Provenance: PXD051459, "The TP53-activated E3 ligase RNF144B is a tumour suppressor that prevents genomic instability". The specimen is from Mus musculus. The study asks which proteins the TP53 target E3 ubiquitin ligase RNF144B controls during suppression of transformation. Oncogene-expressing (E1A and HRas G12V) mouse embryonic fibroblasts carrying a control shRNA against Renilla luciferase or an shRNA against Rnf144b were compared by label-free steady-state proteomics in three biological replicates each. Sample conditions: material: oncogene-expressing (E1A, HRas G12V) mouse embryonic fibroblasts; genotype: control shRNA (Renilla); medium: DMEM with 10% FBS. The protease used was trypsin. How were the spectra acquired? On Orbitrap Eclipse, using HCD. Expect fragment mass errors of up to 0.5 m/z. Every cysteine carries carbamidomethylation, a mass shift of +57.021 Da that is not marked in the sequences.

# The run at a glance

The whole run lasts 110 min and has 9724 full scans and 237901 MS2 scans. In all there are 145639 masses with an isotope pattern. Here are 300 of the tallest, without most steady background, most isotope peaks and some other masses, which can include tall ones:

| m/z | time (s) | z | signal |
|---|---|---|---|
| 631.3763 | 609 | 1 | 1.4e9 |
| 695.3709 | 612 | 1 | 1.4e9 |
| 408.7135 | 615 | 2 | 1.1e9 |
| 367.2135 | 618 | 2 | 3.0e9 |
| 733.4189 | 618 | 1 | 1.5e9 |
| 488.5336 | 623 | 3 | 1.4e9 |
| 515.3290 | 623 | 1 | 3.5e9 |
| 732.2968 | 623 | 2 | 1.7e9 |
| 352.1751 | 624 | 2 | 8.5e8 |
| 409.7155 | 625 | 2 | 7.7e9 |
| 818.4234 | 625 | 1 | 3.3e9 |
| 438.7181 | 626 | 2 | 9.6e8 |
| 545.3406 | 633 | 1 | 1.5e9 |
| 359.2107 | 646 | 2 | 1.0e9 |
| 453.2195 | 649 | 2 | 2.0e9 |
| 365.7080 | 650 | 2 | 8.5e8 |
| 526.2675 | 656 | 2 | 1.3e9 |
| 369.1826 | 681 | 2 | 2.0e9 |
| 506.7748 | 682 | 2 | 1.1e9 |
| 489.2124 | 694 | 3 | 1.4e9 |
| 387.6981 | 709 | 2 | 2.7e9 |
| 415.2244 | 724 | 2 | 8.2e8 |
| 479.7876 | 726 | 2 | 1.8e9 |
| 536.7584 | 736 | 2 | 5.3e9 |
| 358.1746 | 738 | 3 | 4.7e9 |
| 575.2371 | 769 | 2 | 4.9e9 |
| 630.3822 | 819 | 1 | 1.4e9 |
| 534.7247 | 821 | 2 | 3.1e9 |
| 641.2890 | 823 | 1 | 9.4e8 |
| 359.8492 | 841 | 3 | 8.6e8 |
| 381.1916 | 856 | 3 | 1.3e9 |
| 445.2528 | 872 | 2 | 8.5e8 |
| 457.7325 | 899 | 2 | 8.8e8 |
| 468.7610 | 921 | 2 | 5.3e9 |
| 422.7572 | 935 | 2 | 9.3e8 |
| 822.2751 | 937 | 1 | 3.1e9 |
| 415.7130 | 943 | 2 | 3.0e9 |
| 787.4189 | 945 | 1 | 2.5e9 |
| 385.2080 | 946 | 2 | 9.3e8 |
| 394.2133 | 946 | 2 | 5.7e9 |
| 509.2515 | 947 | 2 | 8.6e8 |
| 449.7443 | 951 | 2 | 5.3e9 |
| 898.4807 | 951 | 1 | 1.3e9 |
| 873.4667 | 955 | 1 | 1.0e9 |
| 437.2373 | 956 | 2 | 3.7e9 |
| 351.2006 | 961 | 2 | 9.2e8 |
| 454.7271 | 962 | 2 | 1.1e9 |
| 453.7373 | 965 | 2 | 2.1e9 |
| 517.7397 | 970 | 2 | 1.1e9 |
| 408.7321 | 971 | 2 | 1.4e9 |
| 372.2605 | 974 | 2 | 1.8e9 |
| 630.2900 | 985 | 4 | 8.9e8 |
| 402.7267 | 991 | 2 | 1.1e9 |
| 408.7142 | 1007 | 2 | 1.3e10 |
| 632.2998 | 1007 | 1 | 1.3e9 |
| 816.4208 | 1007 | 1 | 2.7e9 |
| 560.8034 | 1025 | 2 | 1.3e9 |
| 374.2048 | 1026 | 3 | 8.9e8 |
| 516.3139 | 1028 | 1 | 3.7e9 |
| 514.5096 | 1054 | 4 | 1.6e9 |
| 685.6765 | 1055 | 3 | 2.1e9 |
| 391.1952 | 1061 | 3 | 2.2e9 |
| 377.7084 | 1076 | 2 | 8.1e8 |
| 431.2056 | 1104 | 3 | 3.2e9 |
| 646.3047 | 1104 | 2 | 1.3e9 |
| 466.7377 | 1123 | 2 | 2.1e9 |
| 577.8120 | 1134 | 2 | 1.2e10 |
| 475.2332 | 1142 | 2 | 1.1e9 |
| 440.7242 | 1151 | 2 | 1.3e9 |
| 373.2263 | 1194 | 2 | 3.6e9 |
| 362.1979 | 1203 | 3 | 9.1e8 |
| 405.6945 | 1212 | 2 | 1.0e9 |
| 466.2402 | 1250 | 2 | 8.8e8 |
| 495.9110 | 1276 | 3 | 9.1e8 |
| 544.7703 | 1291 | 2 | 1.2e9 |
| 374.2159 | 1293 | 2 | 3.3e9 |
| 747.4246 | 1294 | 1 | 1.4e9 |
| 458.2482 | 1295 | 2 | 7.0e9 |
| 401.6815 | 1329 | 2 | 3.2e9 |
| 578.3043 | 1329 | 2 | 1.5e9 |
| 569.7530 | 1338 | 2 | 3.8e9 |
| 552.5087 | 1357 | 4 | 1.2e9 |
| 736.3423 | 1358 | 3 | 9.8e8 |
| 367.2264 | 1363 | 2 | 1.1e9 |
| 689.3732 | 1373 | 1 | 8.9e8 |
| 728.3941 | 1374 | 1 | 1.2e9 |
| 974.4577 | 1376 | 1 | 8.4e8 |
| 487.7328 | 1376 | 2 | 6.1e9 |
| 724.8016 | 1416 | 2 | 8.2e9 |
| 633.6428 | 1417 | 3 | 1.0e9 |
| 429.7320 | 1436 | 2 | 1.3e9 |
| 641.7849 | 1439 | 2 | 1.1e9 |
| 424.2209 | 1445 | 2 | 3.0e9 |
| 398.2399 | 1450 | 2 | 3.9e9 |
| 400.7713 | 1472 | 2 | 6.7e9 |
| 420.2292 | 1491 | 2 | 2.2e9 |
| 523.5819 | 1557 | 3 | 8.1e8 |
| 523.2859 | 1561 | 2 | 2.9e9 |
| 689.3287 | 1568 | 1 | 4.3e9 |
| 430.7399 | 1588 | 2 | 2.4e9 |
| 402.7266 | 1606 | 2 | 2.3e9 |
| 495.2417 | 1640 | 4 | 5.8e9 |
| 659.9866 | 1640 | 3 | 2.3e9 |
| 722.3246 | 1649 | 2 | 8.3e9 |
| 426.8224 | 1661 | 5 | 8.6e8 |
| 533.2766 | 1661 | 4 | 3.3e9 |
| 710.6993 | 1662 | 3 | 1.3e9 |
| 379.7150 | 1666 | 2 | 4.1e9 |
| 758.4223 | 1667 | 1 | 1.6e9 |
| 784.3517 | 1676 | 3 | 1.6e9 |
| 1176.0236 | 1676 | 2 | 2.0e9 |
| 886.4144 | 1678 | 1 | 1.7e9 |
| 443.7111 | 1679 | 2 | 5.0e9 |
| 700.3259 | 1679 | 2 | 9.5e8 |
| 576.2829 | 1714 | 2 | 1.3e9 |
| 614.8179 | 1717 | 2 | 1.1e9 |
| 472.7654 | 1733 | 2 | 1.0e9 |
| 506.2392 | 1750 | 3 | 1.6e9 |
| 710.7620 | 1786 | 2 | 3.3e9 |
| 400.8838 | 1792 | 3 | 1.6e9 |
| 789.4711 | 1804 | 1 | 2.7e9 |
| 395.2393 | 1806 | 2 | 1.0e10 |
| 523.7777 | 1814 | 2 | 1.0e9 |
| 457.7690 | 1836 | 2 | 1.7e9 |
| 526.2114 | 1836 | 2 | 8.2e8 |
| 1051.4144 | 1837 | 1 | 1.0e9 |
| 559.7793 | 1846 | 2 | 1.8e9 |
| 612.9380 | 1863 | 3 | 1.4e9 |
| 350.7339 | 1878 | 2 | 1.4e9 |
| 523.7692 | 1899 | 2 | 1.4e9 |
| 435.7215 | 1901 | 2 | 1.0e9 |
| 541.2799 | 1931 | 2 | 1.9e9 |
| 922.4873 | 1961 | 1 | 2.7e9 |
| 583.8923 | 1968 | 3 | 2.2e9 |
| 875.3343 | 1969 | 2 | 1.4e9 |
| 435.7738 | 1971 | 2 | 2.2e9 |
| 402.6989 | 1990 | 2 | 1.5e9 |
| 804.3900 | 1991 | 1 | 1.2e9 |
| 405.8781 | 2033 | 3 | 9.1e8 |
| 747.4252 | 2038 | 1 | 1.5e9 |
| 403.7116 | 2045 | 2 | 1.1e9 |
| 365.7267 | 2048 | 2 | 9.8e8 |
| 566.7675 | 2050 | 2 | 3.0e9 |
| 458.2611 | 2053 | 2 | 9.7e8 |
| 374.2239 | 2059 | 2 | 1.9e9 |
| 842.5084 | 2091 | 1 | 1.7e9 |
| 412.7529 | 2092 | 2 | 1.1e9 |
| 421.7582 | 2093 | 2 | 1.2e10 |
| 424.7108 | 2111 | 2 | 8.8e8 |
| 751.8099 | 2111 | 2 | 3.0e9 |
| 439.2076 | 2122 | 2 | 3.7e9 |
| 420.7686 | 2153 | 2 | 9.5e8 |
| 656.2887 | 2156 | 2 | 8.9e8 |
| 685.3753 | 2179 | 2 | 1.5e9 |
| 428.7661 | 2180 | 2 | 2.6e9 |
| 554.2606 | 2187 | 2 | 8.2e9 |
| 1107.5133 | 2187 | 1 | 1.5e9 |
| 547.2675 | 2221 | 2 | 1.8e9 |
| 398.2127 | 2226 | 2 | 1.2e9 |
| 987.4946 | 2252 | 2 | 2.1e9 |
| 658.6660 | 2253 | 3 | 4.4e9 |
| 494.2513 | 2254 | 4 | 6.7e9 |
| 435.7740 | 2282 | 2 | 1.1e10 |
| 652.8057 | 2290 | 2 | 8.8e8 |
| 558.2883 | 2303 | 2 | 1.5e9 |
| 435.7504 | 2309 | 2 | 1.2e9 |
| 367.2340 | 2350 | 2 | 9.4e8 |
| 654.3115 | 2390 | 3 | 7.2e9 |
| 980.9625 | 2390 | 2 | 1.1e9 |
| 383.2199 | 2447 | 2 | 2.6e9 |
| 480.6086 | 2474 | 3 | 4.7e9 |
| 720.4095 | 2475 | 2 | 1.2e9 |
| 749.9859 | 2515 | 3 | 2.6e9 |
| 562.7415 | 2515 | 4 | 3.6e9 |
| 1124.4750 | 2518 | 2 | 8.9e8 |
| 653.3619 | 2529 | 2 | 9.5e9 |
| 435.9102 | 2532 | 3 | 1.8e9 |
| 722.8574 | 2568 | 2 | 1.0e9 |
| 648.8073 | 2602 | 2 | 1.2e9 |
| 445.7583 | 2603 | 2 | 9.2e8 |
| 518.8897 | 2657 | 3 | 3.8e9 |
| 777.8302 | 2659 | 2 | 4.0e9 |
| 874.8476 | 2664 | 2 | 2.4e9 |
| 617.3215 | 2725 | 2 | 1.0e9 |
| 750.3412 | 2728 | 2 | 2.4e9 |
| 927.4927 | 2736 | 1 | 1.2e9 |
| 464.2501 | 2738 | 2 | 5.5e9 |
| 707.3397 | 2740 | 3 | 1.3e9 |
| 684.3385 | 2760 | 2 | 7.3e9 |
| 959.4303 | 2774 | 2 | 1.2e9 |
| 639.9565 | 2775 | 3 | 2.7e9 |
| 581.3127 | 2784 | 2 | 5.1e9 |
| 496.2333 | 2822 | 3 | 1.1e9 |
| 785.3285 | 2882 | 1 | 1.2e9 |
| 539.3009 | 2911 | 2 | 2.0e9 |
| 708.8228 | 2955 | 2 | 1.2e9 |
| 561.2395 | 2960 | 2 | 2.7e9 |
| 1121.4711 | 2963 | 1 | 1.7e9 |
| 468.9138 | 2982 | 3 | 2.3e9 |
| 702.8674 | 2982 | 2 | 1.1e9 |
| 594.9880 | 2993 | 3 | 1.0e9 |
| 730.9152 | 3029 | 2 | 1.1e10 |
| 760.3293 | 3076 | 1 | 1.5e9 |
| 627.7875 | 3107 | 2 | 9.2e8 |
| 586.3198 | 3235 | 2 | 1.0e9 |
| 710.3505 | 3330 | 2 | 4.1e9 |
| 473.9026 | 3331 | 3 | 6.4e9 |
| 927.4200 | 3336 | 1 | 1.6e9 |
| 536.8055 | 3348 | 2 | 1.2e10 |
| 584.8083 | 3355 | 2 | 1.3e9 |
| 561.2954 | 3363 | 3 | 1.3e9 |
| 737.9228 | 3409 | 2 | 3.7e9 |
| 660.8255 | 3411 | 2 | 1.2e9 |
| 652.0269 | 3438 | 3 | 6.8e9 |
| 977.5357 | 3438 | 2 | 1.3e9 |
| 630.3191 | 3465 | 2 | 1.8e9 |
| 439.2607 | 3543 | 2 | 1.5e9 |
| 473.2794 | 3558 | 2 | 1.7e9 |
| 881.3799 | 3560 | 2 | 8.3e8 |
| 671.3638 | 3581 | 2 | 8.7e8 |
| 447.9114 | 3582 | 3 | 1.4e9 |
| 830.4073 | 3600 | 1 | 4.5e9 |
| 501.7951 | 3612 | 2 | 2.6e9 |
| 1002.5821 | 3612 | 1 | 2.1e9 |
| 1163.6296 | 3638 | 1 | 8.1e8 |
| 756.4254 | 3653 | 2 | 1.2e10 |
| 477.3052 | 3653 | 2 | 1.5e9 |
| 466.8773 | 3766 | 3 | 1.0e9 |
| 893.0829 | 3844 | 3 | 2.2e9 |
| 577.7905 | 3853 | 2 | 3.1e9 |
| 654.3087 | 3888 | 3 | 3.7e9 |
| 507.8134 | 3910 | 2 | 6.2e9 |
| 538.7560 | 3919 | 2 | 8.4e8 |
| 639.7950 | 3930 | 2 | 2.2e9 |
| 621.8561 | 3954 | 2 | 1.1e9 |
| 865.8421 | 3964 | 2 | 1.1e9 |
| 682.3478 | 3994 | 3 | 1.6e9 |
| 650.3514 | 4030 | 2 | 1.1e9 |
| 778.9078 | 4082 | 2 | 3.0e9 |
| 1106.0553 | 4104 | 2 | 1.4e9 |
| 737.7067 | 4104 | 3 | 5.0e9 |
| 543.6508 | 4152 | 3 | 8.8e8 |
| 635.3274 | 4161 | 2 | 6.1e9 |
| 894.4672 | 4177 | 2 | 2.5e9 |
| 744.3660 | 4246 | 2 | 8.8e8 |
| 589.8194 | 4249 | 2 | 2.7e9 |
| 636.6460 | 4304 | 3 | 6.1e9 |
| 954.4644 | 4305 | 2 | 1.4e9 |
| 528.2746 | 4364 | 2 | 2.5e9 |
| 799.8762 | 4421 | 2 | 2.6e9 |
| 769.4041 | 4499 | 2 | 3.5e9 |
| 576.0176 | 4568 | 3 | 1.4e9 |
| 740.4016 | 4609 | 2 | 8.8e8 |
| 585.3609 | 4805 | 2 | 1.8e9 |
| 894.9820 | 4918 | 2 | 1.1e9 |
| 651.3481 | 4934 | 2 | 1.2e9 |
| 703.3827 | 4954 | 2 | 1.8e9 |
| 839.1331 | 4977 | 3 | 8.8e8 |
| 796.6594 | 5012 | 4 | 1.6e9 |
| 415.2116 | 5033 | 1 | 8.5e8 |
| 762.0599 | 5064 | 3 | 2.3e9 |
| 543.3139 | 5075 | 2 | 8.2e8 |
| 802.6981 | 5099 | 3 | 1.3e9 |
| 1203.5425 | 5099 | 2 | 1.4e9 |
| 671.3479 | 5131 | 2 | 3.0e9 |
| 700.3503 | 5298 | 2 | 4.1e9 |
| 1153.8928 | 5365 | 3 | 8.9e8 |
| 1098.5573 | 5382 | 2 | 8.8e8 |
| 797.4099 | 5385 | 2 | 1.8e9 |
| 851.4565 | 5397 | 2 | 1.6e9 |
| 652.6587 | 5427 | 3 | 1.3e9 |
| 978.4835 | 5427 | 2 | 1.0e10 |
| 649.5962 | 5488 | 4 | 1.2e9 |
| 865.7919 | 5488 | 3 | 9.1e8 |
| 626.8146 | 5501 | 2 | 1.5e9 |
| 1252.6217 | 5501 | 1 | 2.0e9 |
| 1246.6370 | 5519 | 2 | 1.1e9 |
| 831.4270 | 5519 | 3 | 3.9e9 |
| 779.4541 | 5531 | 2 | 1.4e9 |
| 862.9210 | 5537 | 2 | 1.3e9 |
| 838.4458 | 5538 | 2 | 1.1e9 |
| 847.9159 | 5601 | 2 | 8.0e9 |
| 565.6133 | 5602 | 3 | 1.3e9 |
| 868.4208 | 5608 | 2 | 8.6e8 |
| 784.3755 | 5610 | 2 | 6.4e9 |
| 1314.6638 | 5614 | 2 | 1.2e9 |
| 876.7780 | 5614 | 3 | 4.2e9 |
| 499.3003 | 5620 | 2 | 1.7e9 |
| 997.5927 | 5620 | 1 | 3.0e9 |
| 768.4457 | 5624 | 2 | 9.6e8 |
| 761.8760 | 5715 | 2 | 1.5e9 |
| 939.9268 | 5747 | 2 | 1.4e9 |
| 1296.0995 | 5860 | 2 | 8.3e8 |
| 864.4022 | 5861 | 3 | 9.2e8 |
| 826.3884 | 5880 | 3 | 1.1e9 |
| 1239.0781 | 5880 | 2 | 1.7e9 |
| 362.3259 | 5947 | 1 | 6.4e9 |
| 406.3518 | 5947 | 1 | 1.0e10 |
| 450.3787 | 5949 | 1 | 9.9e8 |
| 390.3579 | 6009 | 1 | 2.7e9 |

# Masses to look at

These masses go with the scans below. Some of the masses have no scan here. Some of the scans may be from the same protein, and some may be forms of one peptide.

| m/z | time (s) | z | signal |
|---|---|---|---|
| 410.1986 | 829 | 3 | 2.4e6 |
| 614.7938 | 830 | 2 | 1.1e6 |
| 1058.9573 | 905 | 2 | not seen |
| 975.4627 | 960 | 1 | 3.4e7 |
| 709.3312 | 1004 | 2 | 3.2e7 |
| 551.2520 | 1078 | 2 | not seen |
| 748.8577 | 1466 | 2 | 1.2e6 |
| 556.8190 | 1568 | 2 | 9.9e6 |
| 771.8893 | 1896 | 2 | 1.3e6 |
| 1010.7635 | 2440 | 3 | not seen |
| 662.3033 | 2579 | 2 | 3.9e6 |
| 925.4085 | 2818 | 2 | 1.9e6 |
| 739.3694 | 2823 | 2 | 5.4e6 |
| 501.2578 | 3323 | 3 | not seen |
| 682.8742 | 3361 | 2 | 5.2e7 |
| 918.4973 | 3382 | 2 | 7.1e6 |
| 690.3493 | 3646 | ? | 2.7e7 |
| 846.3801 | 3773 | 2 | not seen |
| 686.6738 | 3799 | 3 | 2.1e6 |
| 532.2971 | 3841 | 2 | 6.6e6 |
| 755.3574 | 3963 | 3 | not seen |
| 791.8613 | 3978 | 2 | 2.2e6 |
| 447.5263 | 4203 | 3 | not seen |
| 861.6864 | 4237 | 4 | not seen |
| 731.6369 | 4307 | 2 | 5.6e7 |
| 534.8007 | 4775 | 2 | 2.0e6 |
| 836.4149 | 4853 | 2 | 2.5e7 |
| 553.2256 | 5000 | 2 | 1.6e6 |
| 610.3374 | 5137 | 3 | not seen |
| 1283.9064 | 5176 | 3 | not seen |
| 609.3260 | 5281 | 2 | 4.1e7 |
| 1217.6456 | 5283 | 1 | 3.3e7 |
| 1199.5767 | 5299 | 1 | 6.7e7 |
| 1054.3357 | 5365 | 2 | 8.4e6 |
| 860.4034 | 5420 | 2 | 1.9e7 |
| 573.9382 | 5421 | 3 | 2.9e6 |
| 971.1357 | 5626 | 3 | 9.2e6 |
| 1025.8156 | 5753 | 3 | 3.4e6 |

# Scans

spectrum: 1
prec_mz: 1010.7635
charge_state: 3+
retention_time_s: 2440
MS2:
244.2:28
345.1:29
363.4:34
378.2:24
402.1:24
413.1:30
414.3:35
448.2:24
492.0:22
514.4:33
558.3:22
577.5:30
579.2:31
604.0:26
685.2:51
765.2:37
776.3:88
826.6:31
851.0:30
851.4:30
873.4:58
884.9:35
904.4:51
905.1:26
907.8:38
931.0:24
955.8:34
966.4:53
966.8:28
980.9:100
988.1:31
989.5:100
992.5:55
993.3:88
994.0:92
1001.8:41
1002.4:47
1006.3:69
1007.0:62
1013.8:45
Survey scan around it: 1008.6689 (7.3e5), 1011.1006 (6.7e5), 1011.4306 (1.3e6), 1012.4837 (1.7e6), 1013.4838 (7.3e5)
Best hit: CSDLDQSNVTEETPEGEEHPVADTENK [about even, 60%]
Protein: SERPINE1 mRNA-binding protein 1 (Serbp1, Q9CY58), if the peptide is right
Peak annotations: y7 (776.3); y18^2 (1006.3); y8 (873.4); y17^2 (955.8); y15^2 (826.6); b3-18 (345.1); y2-17 (244.2); a4 (448.2)

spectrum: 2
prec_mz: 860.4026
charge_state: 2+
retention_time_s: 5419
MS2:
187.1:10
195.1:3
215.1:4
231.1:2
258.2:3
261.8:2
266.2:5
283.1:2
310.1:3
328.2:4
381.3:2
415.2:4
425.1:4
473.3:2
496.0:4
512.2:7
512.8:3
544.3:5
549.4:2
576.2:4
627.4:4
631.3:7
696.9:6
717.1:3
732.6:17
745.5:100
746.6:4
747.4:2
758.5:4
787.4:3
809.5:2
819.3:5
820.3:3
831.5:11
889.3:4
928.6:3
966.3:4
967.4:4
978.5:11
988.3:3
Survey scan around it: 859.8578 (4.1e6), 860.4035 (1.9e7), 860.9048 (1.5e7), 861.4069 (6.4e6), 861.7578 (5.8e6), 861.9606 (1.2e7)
Best hit: DDPPAMDFVTSAANLR [almost certain, 99%]
Protein: SUMO-activating enzyme subunit 2 (Uba2, Q9Z1F9)
Peak annotations: y14^2 (745.5); y7 (732.6); y9 (978.5); y8 (831.5); y6 (631.3); y13^2 (696.9); y5 (544.3); b5 (496.0); b8 (889.3); b6 (627.4); b4 (425.1); b3 (328.2); b9 (988.3); b3-18 (310.1); y4 (473.3); b2 (231.1)

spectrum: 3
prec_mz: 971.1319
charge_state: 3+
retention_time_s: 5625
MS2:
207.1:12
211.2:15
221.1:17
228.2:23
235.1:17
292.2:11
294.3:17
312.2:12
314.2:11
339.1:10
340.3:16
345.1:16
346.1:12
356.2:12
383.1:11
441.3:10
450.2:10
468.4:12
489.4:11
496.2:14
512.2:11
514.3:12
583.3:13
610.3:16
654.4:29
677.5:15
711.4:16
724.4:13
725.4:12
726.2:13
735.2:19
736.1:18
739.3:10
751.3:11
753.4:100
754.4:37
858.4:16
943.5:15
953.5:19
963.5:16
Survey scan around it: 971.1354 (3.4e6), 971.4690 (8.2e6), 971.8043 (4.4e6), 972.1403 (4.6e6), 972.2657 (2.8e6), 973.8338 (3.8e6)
Best hit: THTQDAVPLTLGQEFSGYVQQVQYAM [highly likely, 90%]
Protein: Fumarate hydratase, mitochondrial (Fh, P97807)
Peak annotations: b7 (753.4); b7 iso1 (754.4); b6 (654.4); y2 (221.1); b3 (340.3); b9 (963.5); a2 (211.2); b5 (583.3); b4 (468.4); a3 (312.2); y4 (512.2); b5^2 (292.2); b4-18 (450.2); y6 (739.3)

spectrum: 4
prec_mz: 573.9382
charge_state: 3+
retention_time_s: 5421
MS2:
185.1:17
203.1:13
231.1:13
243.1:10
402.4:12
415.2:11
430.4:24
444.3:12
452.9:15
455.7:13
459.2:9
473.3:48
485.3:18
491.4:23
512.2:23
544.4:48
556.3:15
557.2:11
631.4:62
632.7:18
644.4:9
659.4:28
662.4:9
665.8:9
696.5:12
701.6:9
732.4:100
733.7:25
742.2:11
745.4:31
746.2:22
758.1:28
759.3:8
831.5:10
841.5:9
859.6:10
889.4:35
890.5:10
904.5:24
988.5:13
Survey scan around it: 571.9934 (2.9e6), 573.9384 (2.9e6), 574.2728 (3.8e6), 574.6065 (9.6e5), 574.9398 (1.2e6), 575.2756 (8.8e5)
The same neutral mass as scan 2, at another charge and at about the same time. Shared peaks include that scan's b8, b9, y4, y5, y6, y7, y8 and y14^2.
Best hit: DDPPAMDFVTSAANLR [almost certain, 99%]
Protein: SUMO-activating enzyme subunit 2 (Uba2, Q9Z1F9)
Peak annotations: y7 (732.4); y6 (631.4); y5 (544.4); y4 (473.3); b8 (889.4); y14^2 (745.4); b2 (231.1); a2 (203.1); b9 (988.5); y3 (402.4); b7 (742.2); y8 (831.5); b8 iso1 (890.5)

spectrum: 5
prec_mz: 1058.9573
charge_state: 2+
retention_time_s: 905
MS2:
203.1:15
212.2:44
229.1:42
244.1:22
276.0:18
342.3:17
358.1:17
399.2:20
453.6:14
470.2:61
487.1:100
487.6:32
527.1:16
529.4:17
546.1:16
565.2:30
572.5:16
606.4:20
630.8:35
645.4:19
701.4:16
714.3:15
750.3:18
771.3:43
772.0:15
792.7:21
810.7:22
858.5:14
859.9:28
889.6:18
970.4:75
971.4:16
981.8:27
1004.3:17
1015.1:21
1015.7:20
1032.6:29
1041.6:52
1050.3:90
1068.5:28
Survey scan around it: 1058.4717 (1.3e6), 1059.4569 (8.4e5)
Best hit: NNLGAEAPHQN(deam)GECHPNEK [highly likely, 85%]
Protein: Heat shock protein 105 kDa (Hsph1, Q61699)
Peak annotations: y4 (487.1); precursor-18^2 (1050.3); y8 (970.4); b5 (470.2); b2 (229.1); y15^2 (859.9); y9-17 (1068.5); b4 (399.2); b8-17 (750.3); y2 (276.0); b3 (342.3); y8 iso1 (971.4)

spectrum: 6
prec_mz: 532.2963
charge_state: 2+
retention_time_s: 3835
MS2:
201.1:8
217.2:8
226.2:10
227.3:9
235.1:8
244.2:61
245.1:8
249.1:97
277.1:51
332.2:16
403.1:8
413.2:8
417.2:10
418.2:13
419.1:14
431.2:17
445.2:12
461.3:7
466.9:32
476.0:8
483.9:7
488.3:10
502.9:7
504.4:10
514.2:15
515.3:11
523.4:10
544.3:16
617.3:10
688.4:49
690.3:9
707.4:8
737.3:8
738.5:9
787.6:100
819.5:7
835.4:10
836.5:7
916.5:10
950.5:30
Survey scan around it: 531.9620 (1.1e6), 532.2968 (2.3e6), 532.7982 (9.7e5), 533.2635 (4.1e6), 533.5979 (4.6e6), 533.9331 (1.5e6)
Best hit: LYVAEMIPK [almost certain, 99%]
Protein: Signal recognition particle 19 kDa protein (Q8BZ07)
Peak annotations: y7 (787.6); a2 (249.1); y2 (244.2); b2 (277.1); y6 (688.4); y8-18^2 (466.9); y8 (950.5); precursor-18^2 (523.4); y5 (617.3); y4 (488.3); y2-18 (226.2); y8^2 (476.0); b6 (707.4)

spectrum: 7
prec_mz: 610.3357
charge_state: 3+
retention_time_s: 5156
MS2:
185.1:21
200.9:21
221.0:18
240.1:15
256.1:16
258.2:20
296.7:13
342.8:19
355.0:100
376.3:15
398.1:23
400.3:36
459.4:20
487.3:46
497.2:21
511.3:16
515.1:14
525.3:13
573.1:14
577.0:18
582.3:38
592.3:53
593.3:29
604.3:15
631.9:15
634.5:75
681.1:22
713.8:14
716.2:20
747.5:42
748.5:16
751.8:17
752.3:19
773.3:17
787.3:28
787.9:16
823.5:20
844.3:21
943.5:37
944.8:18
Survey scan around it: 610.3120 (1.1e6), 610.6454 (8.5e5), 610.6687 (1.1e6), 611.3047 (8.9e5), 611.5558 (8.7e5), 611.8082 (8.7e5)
Best hit: GLSLGSAVNSPVLFSPAGR [highly likely, 90%]
Protein: Nuclear pore complex protein Nup133 (Nup133, Q8R0G9)
Peak annotations: y6 (634.5); y5 (487.3); y7 (747.5); y9 (943.5); y4 (400.3); y4^2 (200.9); b3 (258.2); y7 iso1 (748.5); b3-18 (240.1); y11^2 (573.1)

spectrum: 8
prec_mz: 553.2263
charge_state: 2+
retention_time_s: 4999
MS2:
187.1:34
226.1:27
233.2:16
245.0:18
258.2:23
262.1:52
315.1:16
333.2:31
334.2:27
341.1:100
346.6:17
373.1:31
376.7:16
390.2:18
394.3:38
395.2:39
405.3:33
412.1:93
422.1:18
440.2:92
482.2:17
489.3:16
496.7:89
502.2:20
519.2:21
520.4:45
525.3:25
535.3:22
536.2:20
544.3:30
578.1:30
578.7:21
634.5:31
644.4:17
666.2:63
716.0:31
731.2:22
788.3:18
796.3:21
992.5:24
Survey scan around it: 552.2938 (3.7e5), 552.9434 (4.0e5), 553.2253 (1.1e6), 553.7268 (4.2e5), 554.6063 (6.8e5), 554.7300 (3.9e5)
Best hit: (pyro)-QNDVFGEADQ [almost certain, 99%]
Protein: Rab GDP dissociation inhibitor alpha (Gdi1, P50396)
Peak annotations: b3 (341.1); a4 (412.1); b4 (440.2); y6 (666.2); y2 (262.1); y3 (333.2); precursor-18^2 (544.3); b2 (226.1); y5 (519.2); y5-17 (502.2); y2-17 (245.0); b4-18 (422.1); b6 (644.4); y3-18 (315.1)

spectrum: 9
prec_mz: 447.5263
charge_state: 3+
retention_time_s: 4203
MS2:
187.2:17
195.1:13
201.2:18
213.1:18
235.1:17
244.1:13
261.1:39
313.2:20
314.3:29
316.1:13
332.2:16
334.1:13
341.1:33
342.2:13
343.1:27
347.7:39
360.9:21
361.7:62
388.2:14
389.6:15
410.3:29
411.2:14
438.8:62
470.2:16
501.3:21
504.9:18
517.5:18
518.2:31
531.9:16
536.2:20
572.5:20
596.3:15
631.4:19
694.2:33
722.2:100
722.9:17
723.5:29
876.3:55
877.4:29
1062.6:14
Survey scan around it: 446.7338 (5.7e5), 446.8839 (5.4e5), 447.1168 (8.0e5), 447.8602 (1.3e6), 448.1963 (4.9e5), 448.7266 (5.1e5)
Best hit: HGHFGWPGWEM [almost certain, 99%]
Protein: Sequestosome-1 (Sqstm1, Q64337)
Peak annotations: b6 (722.2); b8^2 (438.8); b6^2 (361.7); b8 (876.3); y2-18 (261.1); b8 iso1 (877.4); b7^2 (410.3); b5 (536.2); b9^2 (531.9); b3 (332.2); b10^2 (596.3); b9 (1062.6); b2 (195.1)

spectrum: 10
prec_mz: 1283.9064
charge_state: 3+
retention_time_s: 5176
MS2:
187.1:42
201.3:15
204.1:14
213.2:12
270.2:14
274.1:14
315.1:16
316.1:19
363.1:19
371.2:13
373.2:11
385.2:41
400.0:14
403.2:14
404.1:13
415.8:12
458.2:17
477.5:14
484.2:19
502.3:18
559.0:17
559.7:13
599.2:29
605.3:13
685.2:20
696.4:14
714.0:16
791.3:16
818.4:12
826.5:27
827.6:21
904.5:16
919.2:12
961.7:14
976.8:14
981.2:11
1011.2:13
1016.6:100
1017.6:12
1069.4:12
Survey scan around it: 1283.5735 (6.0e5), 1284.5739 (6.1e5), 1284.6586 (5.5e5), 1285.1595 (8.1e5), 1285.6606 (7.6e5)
Best hit: DAESVECPDADSLNIPDVDEEGFSIKPEANQNDTK selected as M+1 [highly likely, 90%]
Protein: F-BAR domain only protein 2 (Fcho2, Q3UQN2)
Peak annotations: y9 (1016.6); b2 (187.1); b4-18 (385.2); b5-18 (484.2); y3 (363.1); b3 (316.1); b5 (502.3); b7 (791.3); y4 (477.5); b4 (403.2); y17^2 (961.7); y18^2 (1011.2); y5 (605.3); y9 iso1 (1017.6)

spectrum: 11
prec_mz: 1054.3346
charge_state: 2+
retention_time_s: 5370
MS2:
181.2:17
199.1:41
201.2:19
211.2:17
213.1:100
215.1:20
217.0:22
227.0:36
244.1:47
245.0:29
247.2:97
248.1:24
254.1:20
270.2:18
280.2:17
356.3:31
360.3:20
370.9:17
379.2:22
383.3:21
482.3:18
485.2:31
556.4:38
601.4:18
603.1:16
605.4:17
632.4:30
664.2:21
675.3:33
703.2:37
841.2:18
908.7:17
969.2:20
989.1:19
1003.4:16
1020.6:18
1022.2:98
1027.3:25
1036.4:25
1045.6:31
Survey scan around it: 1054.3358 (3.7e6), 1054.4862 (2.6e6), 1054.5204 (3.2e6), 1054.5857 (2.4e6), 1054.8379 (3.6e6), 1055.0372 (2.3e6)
Best hit: no confident match

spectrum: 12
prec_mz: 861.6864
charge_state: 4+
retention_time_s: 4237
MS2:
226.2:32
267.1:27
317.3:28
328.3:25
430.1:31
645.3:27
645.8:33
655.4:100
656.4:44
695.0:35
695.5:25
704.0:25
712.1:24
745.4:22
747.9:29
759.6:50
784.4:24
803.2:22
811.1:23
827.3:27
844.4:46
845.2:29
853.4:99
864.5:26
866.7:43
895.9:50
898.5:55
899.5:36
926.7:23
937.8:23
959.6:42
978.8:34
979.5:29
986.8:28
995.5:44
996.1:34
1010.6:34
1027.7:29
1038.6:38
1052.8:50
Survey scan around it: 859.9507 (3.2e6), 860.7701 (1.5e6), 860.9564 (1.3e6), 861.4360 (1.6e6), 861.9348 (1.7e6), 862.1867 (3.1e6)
Best hit: RKPPVPLDWAEVQ(deam)SQGEANADQQNEPQLGLK [less likely, 35%] or RKPPVPLDWAEVQSQGEANADQQN(deam)EPQLGLK [less likely, 30%] or RKPPVPLDWAEVQSQGEAN(deam)ADQQNEPQLGLK [less likely, 10%]
Protein: SUMO-activating enzyme subunit 2 (Uba2, Q9Z1F9), if the peptide is right
Peak annotations under the best match: y6 (655.4); y8 (898.5); b16^2 (895.9); b19^2 (1052.8); b13^2 (759.6); b18^2 (995.5); y6 iso1 (656.4); y8 iso1 (899.5); b12^2 (695.0); b11^2 (645.8); y4 (430.1); b18-18^2 (986.8); y3 (317.3); b2-18 (267.1); y6^2 (328.3); y7 (784.4); b14^2 (803.2)

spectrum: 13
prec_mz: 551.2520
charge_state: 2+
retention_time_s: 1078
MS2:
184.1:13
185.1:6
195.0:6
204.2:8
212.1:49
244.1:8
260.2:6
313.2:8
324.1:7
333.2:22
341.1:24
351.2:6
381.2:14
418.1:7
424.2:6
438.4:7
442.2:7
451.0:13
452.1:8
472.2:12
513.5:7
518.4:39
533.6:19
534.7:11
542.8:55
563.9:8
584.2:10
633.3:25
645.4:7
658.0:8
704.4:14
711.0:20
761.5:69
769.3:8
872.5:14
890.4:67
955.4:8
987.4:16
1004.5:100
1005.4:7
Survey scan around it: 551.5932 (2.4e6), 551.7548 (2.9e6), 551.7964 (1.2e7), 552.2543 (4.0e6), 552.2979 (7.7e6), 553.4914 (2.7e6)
Best hit: PNEGADGQWK [almost certain, 99%]
Protein: SERPINE1 mRNA-binding protein 1 (Serbp1, Q9CY58)
Peak annotations: y9 (1004.5); y7 (761.5); y8 (890.4); b2 (212.1); y4 (518.4); y5 (633.3); b3 (341.1); y2 (333.2); y9-17 (987.4); y6 (704.4); b4-17 (381.2); y8-18 (872.5); a2 (184.1); b6 (584.2); a3 (313.2); b8 (769.3); b9 (955.4); y9 iso1 (1005.4); b3-17 (324.1); b2-17 (195.0)

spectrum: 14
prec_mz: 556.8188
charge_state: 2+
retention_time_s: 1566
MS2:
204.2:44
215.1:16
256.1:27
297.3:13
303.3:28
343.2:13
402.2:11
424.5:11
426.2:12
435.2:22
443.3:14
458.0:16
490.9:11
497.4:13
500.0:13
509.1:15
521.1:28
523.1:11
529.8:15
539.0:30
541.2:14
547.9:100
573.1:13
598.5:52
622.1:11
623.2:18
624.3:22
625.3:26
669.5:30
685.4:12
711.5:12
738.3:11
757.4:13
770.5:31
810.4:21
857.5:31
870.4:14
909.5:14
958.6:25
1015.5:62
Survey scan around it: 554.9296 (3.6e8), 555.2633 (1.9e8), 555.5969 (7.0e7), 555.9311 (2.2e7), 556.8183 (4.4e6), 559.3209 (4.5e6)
Best hit: PGTSTAPVVVGK [almost certain, 99%]
Protein: Kinesin-like protein KIFC1 (Kifc1, Q9QWT9)
Peak annotations: precursor-18^2 (547.9); y11 (1015.5); y6 (598.5); y2 (204.2); y8 (770.5); y9 (857.5); y7 (669.5); y3 (303.3); b3 (256.1); y10 (958.6); b9 (810.4); b10 (909.5); b4 (343.2); b5-18 (426.2); b8 (711.5); y4 (402.2)

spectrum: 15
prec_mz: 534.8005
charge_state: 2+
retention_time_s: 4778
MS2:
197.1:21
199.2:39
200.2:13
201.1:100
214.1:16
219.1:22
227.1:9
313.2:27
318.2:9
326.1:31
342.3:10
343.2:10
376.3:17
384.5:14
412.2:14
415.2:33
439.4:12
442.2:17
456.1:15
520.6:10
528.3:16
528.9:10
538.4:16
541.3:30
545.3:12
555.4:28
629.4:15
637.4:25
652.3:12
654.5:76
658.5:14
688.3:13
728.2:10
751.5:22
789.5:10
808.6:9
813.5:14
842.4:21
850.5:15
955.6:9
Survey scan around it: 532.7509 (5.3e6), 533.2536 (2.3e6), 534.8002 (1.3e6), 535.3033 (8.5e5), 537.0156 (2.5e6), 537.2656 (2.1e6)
Best hit: VVNVELPVEA [almost certain, 99%]
Protein: Heat shock protein 105 kDa (Hsph1, Q61699)
Peak annotations: y2-18 (201.1); b6 (654.5); b2 (199.2); y4 (415.2); b5 (541.3); b3 (313.2); b6-17 (637.4); b7 (751.5); y2 (219.1); y5 (528.3); b8 (850.5); b4 (412.2); y3 (318.2)

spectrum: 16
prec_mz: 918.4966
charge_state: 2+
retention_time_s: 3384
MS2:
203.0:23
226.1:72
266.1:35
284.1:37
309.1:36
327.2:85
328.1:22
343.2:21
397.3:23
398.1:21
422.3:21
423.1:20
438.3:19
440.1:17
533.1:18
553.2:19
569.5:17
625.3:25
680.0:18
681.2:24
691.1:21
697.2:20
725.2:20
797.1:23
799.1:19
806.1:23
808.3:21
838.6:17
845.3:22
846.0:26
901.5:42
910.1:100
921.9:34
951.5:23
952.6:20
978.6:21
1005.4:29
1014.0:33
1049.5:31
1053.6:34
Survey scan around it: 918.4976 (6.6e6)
Best hit: PQTIQESTGGIVEVLHK [almost certain, 99%]
Protein: Peroxisomal multifunctional enzyme type 2 (Hsd17b4, P51660)
Peak annotations: b3 (327.2); b2 (226.1); y2 (284.1); b3-18 (309.1); y2-18 (266.1); y5 (625.3); y9 (951.5); y15^2 (806.1); y3 (397.3); b4-18 (422.3); b6 (697.2)

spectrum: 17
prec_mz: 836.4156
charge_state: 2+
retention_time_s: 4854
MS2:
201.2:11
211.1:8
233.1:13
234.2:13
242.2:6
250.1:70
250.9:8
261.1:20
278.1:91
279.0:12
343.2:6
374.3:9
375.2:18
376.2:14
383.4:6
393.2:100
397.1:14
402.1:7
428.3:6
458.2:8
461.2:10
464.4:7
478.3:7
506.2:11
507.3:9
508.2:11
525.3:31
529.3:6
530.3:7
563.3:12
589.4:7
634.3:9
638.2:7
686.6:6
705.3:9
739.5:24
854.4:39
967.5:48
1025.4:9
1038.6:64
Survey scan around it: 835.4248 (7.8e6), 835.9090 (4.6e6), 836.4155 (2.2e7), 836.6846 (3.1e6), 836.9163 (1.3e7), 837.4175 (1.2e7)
Best hit: NYDIGAALDTIQYSK [almost certain, 99%]
Protein: Sequestosome-1 (Sqstm1, Q64337)
Peak annotations: b3 (393.2); b2 (278.1); a2 (250.1); y9 (1038.6); y8 (967.5); y7 (854.4); y4 (525.3); y6 (739.5); b2-17 (261.1); b3-18 (375.2); y3 (397.1); y2 (234.2); b5 (563.3); y4-17 (508.2); b4 (506.2); b7 (705.3); b6 (634.3); a4 (478.3)

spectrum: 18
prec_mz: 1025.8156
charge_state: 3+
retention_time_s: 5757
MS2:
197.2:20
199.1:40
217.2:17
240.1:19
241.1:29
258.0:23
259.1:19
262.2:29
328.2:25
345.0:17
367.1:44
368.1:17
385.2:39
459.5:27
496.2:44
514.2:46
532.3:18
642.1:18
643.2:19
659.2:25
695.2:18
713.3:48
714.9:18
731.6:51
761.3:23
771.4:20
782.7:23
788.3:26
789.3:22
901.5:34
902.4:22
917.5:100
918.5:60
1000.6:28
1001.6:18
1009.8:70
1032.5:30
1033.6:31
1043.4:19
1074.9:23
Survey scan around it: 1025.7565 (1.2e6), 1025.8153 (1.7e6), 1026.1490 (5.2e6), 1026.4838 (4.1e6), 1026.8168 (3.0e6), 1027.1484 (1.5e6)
Best hit: EEGSEQAPVMSEDELVSIIDGVLRDDDK [highly likely, 90%]
Protein: Multiple coagulation factor deficiency protein 2 homolog (Mcfd2, Q8K5B2)
Peak annotations: y8 (917.5); y18^2 (1009.8); y8 iso1 (918.5); b7-18 (713.3); b5-18 or y14-18^3 (514.2); b4-18 (385.2); y16^2 (901.5); y9 (1032.5); b2-18 (241.1); y2 (262.2); y18-18^2 (1000.6); y8^2 (459.5); y6 (761.3); y19^2 (1074.9); y21^3 (782.7); b6-17 (643.2); b5 (532.3); b6-18 (642.1)

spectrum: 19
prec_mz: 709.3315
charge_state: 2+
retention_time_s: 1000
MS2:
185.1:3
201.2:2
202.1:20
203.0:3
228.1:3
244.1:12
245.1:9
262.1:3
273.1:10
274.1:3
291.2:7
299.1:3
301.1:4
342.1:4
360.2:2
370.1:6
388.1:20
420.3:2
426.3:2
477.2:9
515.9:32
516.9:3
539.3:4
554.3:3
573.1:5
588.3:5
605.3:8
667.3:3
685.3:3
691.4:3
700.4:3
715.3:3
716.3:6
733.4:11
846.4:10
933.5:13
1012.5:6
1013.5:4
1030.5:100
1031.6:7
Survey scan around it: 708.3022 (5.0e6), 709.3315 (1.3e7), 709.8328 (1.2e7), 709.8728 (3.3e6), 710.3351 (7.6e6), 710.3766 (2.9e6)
Best hit: SGGADPSLQQGEGSK [almost certain, 99%]
Protein: Signal recognition particle 19 kDa protein (Q8BZ07)
Peak annotations: y10 (1030.5); y10^2 (515.9); b5 (388.1); b3 (202.1); y9 (933.5); y7 (733.4); b4 (273.1); y8 (846.4); y5 (477.2); y6 (605.3); y10 iso1 (1031.6); y3 (291.2); y10-18 (1012.5); y7-17 (716.3); b5-18 (370.1); y6-17 (588.3); y7-18 (715.3); b8 (685.3); b7-18 (554.3); precursor-18^2 (700.4); b8-18 (667.3); a5 (360.2); y4 (420.3)

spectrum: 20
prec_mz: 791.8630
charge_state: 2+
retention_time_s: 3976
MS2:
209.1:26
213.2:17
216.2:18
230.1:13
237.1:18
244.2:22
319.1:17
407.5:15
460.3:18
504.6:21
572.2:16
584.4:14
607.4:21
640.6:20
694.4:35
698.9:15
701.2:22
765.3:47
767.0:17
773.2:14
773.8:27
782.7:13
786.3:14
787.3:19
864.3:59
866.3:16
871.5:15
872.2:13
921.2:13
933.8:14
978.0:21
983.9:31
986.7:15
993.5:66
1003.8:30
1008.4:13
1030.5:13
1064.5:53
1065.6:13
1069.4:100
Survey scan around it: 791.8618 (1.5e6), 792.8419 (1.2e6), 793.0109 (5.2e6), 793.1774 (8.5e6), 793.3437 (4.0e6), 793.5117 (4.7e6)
Best hit: GDVSCAEVASFVADR [almost certain, 99%]
Protein: SAC3 domain-containing protein 1 (Sac3d1, A6H687)
Peak annotations: y9 (993.5); y8 (864.3); y10 (1064.5); y7 (765.3); y6 (694.4); a3 (244.2); b7-18 (701.2); y5 (607.4); y4 (460.3); b6-18 (572.2); precursor-18^2 (782.7); y10 iso1 (1065.6)

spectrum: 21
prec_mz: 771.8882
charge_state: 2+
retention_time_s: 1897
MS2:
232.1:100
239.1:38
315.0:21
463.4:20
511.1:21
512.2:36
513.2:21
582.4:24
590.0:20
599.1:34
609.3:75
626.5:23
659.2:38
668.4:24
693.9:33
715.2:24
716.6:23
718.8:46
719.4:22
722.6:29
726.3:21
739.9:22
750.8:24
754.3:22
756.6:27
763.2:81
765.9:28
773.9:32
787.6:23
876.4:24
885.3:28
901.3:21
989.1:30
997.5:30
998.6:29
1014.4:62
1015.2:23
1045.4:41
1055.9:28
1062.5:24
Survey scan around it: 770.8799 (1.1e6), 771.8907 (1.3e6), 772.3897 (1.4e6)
Best hit: VRELCENLPAEGR [almost certain, 99%]
Protein: Serine/threonine-protein phosphatase 2A 65 kDa regulatory subunit A beta isoform (Ppp2r1b, Q7TNP2)
Peak annotations: y2 (232.1); precursor-18^2 (763.2); b8 (1014.4); y9 (1045.4); b2-17 (239.1); y5-17 (512.2); b8-17 (997.5); y12^2 (722.6); y8 (885.3); b7 (901.3)

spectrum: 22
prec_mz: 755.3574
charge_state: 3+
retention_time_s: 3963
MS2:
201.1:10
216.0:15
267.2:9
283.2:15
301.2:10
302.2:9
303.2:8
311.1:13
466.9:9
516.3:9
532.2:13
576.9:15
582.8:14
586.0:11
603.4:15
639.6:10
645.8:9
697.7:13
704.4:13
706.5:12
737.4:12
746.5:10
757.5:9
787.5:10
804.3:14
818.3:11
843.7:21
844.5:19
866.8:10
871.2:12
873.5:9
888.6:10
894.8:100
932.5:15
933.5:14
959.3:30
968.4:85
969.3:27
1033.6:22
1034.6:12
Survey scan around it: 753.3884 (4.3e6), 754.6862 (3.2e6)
Best hit: GASLFTCDLQ(deam)HTETGEEVLR [less likely, 35%] or GASLFTCDLQHTETGEEVLR selected as M+1 [less likely, 20%]
Protein: Vam6/Vps39-like protein (Vps39, Q8R5L3), if the peptide is right
Peak annotations under the best match: y15^2 (894.8); y16^2 (968.4); y9 (1033.6); y8 (932.5); y10-18^2 (576.9); b4-18 (311.1); b7 (737.4); y9 iso1 (1034.6); y10^2 (586.0); a4 (301.2); y4 (516.3); y8^2 (466.9)

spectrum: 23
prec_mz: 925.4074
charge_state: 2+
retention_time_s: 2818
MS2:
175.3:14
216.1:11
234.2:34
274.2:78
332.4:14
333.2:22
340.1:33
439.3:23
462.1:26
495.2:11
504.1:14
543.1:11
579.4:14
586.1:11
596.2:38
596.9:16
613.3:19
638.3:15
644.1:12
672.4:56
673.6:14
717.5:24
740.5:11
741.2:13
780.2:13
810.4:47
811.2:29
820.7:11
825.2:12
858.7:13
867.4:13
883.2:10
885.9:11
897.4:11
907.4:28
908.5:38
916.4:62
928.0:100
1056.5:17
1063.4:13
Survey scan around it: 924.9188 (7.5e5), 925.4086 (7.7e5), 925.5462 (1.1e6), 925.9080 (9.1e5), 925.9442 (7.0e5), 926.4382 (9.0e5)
Best hit: DDWSGSDGKDDPIEVSK [almost certain, 99%]
Protein: Nuclear pore complex protein Nup133 (Nup133, Q8R0G9)
Peak annotations: precursor-18^2 (916.4); y6 (672.4); y15^2 (810.4); y2 (234.2); y4 (462.1); y14^2 (717.5); y3 (333.2); b12^2 (638.3); b4 (504.1); b10 (1063.4); b5-18 (543.1); y2-18 (216.1)

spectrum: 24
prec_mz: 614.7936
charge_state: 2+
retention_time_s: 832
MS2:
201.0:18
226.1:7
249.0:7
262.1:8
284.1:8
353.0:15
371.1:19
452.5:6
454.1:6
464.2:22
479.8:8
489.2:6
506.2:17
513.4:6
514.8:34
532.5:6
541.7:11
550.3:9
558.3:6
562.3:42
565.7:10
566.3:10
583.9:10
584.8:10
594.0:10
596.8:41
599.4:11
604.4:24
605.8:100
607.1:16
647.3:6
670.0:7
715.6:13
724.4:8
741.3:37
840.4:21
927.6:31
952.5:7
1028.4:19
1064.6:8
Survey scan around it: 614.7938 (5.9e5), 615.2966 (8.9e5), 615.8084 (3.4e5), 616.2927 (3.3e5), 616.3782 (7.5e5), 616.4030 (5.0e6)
Best hit: EATSVHDLNDK [almost certain, 99%]
Protein: Liprin-alpha 1 (Ppfia1, B8QI33)
Peak annotations: precursor-18^2 (605.8); y6 (741.3); y9^2 (514.8); y8 (927.6); y5 (604.4); y8^2 (464.2); y7 (840.4); y9 (1028.4); b4-18 or y6^2 (371.1); b2 (201.0); y10^2 (550.3); y6-17 (724.4); y2 (262.1); b3-18 (284.1); y4 (489.2)

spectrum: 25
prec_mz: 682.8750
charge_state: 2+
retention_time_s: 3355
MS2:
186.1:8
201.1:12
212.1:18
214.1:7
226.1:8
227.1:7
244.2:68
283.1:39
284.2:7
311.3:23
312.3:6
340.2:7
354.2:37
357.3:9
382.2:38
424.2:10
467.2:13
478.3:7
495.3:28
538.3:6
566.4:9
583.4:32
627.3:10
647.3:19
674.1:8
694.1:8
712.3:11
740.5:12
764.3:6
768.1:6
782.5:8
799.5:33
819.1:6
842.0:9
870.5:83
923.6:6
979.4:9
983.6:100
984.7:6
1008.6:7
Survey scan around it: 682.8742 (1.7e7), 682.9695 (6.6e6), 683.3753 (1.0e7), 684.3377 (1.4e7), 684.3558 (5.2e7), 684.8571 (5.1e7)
Best hit: APNVLASEPEIPK [almost certain, 99%]
Protein: Adenylate kinase 2, mitochondrial (Ak2, Q9WTP6)
Peak annotations: y9 (983.6); y8 (870.5); y2 (244.2); b3 (283.1); b4 (382.2); a4 (354.2); y7 (799.5); y5 (583.4); b5 (495.3); y12^2 (647.3); a5 (467.2); y6 (712.3); b6 (566.4); y3 (357.3); precursor-18^2 (674.1); y2-18 (226.1); b10 (1008.6); y3-17 (340.2); b5-17 (478.3); a6 (538.3); y9 iso1 (984.7)

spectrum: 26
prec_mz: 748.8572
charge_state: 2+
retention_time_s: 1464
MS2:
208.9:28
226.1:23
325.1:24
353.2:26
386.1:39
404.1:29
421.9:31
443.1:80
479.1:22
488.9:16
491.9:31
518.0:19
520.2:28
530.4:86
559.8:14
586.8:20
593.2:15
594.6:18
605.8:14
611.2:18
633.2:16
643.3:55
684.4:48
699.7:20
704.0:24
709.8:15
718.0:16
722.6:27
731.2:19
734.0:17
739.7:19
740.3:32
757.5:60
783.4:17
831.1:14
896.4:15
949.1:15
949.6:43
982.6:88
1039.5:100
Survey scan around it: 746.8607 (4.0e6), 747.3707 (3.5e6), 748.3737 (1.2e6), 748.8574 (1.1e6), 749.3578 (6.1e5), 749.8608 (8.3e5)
Best hit: EPGSSGPQNLSGPGGR [almost certain, 99%]
Protein: Nonsense-mediated mRNA decay factor SMG9 (Smg9, Q9DB90)
Peak annotations: y11 (1039.5); y10 (982.6); y6 (530.4); y5 (443.1); y8 (757.5); y7 (643.3); y15^2 (684.4); y4 (386.1); y10^2 (491.9); b2-18 (208.9); y11^2 (520.2); b4-18 (353.2); precursor-18^2 (739.7)

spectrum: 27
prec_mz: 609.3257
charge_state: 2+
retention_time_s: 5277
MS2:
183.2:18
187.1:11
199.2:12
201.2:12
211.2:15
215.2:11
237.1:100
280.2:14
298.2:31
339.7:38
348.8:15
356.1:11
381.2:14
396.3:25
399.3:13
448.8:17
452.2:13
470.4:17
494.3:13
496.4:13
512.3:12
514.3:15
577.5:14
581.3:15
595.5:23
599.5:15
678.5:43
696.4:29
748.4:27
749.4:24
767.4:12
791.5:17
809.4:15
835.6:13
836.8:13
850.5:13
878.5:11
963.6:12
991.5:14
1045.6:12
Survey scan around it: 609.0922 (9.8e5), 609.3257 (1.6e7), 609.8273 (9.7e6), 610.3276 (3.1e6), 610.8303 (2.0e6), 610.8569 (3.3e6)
Best hit: ATPLSPTVTLSM [highly likely, 90%]
Protein: Proliferating cell nuclear antigen (Pcna, P17918)
Peak annotations: y2 (237.1); y7 (748.4); b5 (470.4); b9-18 (850.5); b5-18 (452.2); y8 (835.6); b10-18 (963.6); y10 (1045.6); b8 (767.4)

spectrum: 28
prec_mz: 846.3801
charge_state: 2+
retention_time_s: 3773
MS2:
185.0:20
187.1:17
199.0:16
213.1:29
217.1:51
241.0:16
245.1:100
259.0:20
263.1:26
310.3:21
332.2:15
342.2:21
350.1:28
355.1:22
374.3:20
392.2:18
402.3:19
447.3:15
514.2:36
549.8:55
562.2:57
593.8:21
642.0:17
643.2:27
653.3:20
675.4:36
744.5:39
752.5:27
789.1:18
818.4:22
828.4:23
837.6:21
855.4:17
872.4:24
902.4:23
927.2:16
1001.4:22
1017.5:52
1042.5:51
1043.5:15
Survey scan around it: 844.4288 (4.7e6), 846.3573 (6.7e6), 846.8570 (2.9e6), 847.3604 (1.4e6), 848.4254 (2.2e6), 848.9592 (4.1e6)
Best hit: ETEEGEDNLLCNLR [highly likely, 90%]
Protein: Integrator complex subunit 2 (Ints2, Q80UK8)
Peak annotations: y4 (562.2); y8 (1017.5); y5 (675.4); b2-18 (213.1); y7 (902.4); b3-18 (342.2); precursor-18^2 (837.6); y3 (402.3); a3 (332.2)

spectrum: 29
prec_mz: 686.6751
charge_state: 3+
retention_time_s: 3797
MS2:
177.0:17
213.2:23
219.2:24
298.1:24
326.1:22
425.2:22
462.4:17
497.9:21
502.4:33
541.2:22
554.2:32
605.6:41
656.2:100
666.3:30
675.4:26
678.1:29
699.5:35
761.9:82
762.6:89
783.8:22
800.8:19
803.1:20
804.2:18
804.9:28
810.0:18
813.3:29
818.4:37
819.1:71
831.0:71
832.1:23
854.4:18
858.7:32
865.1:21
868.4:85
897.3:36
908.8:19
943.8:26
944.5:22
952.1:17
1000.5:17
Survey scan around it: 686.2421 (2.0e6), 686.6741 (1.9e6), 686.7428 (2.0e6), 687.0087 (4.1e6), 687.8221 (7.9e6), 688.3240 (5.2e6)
Best hit: RGIHCAIDASQTPDIVFAS [almost certain, 99%]
Protein: Adenylate kinase 2, mitochondrial (Ak2, Q9WTP6)
Peak annotations: b12^2 (656.2); b16^2 (868.4); b14^2 (761.9); b11^2 (605.6); b15^2 (818.4); b10^2 (541.2); b9^2 (497.9); y2 (177.0); b8^2 (462.4)

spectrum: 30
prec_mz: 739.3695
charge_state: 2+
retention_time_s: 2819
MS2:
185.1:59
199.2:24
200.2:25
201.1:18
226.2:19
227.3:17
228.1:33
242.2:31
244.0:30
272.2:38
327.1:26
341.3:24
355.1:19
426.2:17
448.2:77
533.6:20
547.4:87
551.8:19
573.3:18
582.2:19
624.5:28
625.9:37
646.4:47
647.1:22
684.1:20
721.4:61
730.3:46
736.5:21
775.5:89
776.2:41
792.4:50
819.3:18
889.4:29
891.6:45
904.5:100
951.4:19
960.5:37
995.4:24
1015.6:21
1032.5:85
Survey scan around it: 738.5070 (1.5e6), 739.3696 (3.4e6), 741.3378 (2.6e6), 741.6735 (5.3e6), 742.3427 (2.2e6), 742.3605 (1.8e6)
Best hit: ALSSSQEEVVCLR [almost certain, 99%]
Protein: Kinesin-like protein KIFC1 (Kifc1, Q9QWT9)
Peak annotations: y7 (904.5); y6 (775.5); y4 (547.4); y8 (1032.5); y3 (448.2); b2 (185.1); y5 (646.4); precursor-18^2 (730.3); b3 (272.2); a3 (244.0); b4-18 (341.3); y8-17 (1015.6)

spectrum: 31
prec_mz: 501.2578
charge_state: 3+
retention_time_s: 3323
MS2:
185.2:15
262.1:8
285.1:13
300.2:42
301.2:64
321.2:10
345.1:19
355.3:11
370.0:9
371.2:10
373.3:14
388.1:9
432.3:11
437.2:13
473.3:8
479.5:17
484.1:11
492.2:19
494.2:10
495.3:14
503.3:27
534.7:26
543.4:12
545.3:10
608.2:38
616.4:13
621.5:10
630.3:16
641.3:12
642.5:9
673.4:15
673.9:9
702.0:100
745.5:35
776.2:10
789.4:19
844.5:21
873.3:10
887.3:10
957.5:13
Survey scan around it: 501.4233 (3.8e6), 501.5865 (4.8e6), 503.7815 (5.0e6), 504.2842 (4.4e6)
Best hit: VGMEQLVHNATFR [almost certain, 99%]
Protein: FH1/FH2 domain-containing protein 1 (Fhod1, Q6P9Q4)
Peak annotations: y12^2 (702.0); y5 or y10^2 (608.2); y6 (745.5); y7 (844.5); y8^2 (479.5); y11^2 (673.4); y6^2 (373.3); precursor-18^3 (495.3); y8 (957.5); y9^2 (543.4); y4 (494.2); b5 (545.3)

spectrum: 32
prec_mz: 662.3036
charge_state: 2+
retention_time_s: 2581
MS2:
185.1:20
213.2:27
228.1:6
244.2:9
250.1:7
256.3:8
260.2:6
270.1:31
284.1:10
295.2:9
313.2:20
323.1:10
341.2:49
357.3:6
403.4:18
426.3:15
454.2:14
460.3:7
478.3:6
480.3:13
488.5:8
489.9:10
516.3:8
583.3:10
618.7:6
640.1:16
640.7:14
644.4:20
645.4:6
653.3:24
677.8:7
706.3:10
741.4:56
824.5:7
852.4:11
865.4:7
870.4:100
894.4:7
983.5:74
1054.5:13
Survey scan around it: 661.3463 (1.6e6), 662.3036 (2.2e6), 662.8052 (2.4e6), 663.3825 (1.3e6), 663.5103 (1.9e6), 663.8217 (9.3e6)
Best hit: GEPGDASLGFSMR [about even, 40%]
Protein: Collagen alpha-1(XVIII) chain (Col18a1, P39061), if the peptide is right
Peak annotations: y9 (983.5); b4 (341.2); precursor-18^2 (653.3); a4 (313.2); b4-18 (323.1); b3 (284.1); a3 (256.3)

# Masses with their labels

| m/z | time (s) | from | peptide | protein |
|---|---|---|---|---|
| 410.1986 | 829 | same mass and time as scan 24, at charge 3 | EATSVHDLNDK | Ppfia1 |
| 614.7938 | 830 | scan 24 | EATSVHDLNDK | Ppfia1 |
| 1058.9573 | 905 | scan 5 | NNLGAEAPHQN(deam)GECHPNEK | Hsph1 |
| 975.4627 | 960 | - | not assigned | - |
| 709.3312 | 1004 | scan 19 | SGGADPSLQQGEGSK | Signal recognition particle 19 kDa protein (Q8BZ07) |
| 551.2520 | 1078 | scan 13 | PNEGADGQWK | Serbp1 |
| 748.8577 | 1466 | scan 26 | EPGSSGPQNLSGPGGR | Smg9 |
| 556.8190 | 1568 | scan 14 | PGTSTAPVVVGK | Kifc1 |
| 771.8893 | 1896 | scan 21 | VRELCENLPAEGR | Ppp2r1b |
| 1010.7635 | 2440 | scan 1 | CSDLDQSNVTEETPEGEEHPVADTENK (uncertain) | Serbp1, if the peptide is right |
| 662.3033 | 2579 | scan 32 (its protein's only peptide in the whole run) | GEPGDASLGFSMR (only a guess) | Col18a1, if the peptide is right (rests on one peptide) |
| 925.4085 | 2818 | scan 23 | DDWSGSDGKDDPIEVSK | Nup133 |
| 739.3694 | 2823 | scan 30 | ALSSSQEEVVCLR | Kifc1 |
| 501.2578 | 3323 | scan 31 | VGMEQLVHNATFR | Fhod1 |
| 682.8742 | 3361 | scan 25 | APNVLASEPEIPK | Ak2 |
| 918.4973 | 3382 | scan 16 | PQTIQESTGGIVEVLHK | Hsd17b4 |
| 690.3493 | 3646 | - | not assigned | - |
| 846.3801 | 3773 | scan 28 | ETEEGEDNLLCNLR | Ints2 |
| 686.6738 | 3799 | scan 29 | RGIHCAIDASQTPDIVFAS | Ak2 |
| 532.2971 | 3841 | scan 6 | LYVAEMIPK | Signal recognition particle 19 kDa protein (Q8BZ07) |
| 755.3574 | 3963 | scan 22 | GASLFTCDLQ(deam)HTETGEEVLR (only a guess) | Vps39, if the peptide is right |
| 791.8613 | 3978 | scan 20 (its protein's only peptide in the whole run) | GDVSCAEVASFVADR | Sac3d1 (rests on one peptide) |
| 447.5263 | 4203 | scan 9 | HGHFGWPGWEM | Sqstm1 |
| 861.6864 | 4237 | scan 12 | RKPPVPLDWAEVQ(deam)SQGEANADQQNEPQLGLK (only a guess) | Uba2, if the peptide is right |
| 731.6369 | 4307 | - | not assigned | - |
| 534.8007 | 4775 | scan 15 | VVNVELPVEA | Hsph1 |
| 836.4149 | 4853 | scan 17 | NYDIGAALDTIQYSK | Sqstm1 |
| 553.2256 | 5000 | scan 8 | (pyro)-QNDVFGEADQ | Gdi1 |
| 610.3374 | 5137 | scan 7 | GLSLGSAVNSPVLFSPAGR | Nup133 |
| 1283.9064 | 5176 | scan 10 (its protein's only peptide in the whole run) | DAESVECPDADSLNIPDVDEEGFSIKPEANQNDTK selected as M+1 | Fcho2 (rests on one peptide) |
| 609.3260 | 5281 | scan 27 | ATPLSPTVTLSM | Pcna |
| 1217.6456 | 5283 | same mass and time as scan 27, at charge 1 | ATPLSPTVTLSM | Pcna |
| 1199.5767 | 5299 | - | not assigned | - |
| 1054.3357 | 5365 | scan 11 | not assigned | - |
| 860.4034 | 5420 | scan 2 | DDPPAMDFVTSAANLR | Uba2 |
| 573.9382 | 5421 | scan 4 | DDPPAMDFVTSAANLR | Uba2 |
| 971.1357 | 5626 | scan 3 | THTQDAVPLTLGQEFSGYVQQVQYAM | Fh |
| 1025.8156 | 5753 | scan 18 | EEGSEQAPVMSEDELVSIIDGVLRDDDK | Mcfd2 |

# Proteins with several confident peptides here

- Scans 5 and 15: 2 peptides of Heat shock protein 105 kDa (Hsph1, Q61699). These scans cover residues 592-601 and 832-850 of its 858 residues.
- Scans 6 and 19: 2 peptides of Signal recognition particle 19 kDa protein (Q8BZ07). These scans cover residues 75-83 and 91-105 of its 113 residues.
- Scans 7 and 23: 2 peptides of Nuclear pore complex protein Nup133 (Nup133, Q8R0G9). These scans cover residues 35-53 and 1080-1096 of its 1155 residues.
- Scans 9 and 17: 2 peptides of Sequestosome-1 (Sqstm1, Q64337). These scans cover residues 190-200 and 423-437 of its 442 residues.
- Scans 14 and 30: 2 peptides of Kinesin-like protein KIFC1 (Kifc1, Q9QWT9). These scans cover residues 119-130 and 262-274 of its 674 residues.
- Scans 25 and 29: 2 peptides of Adenylate kinase 2, mitochondrial (Ak2, Q9WTP6). These scans cover residues 2-14 and 204-222 of its 239 residues.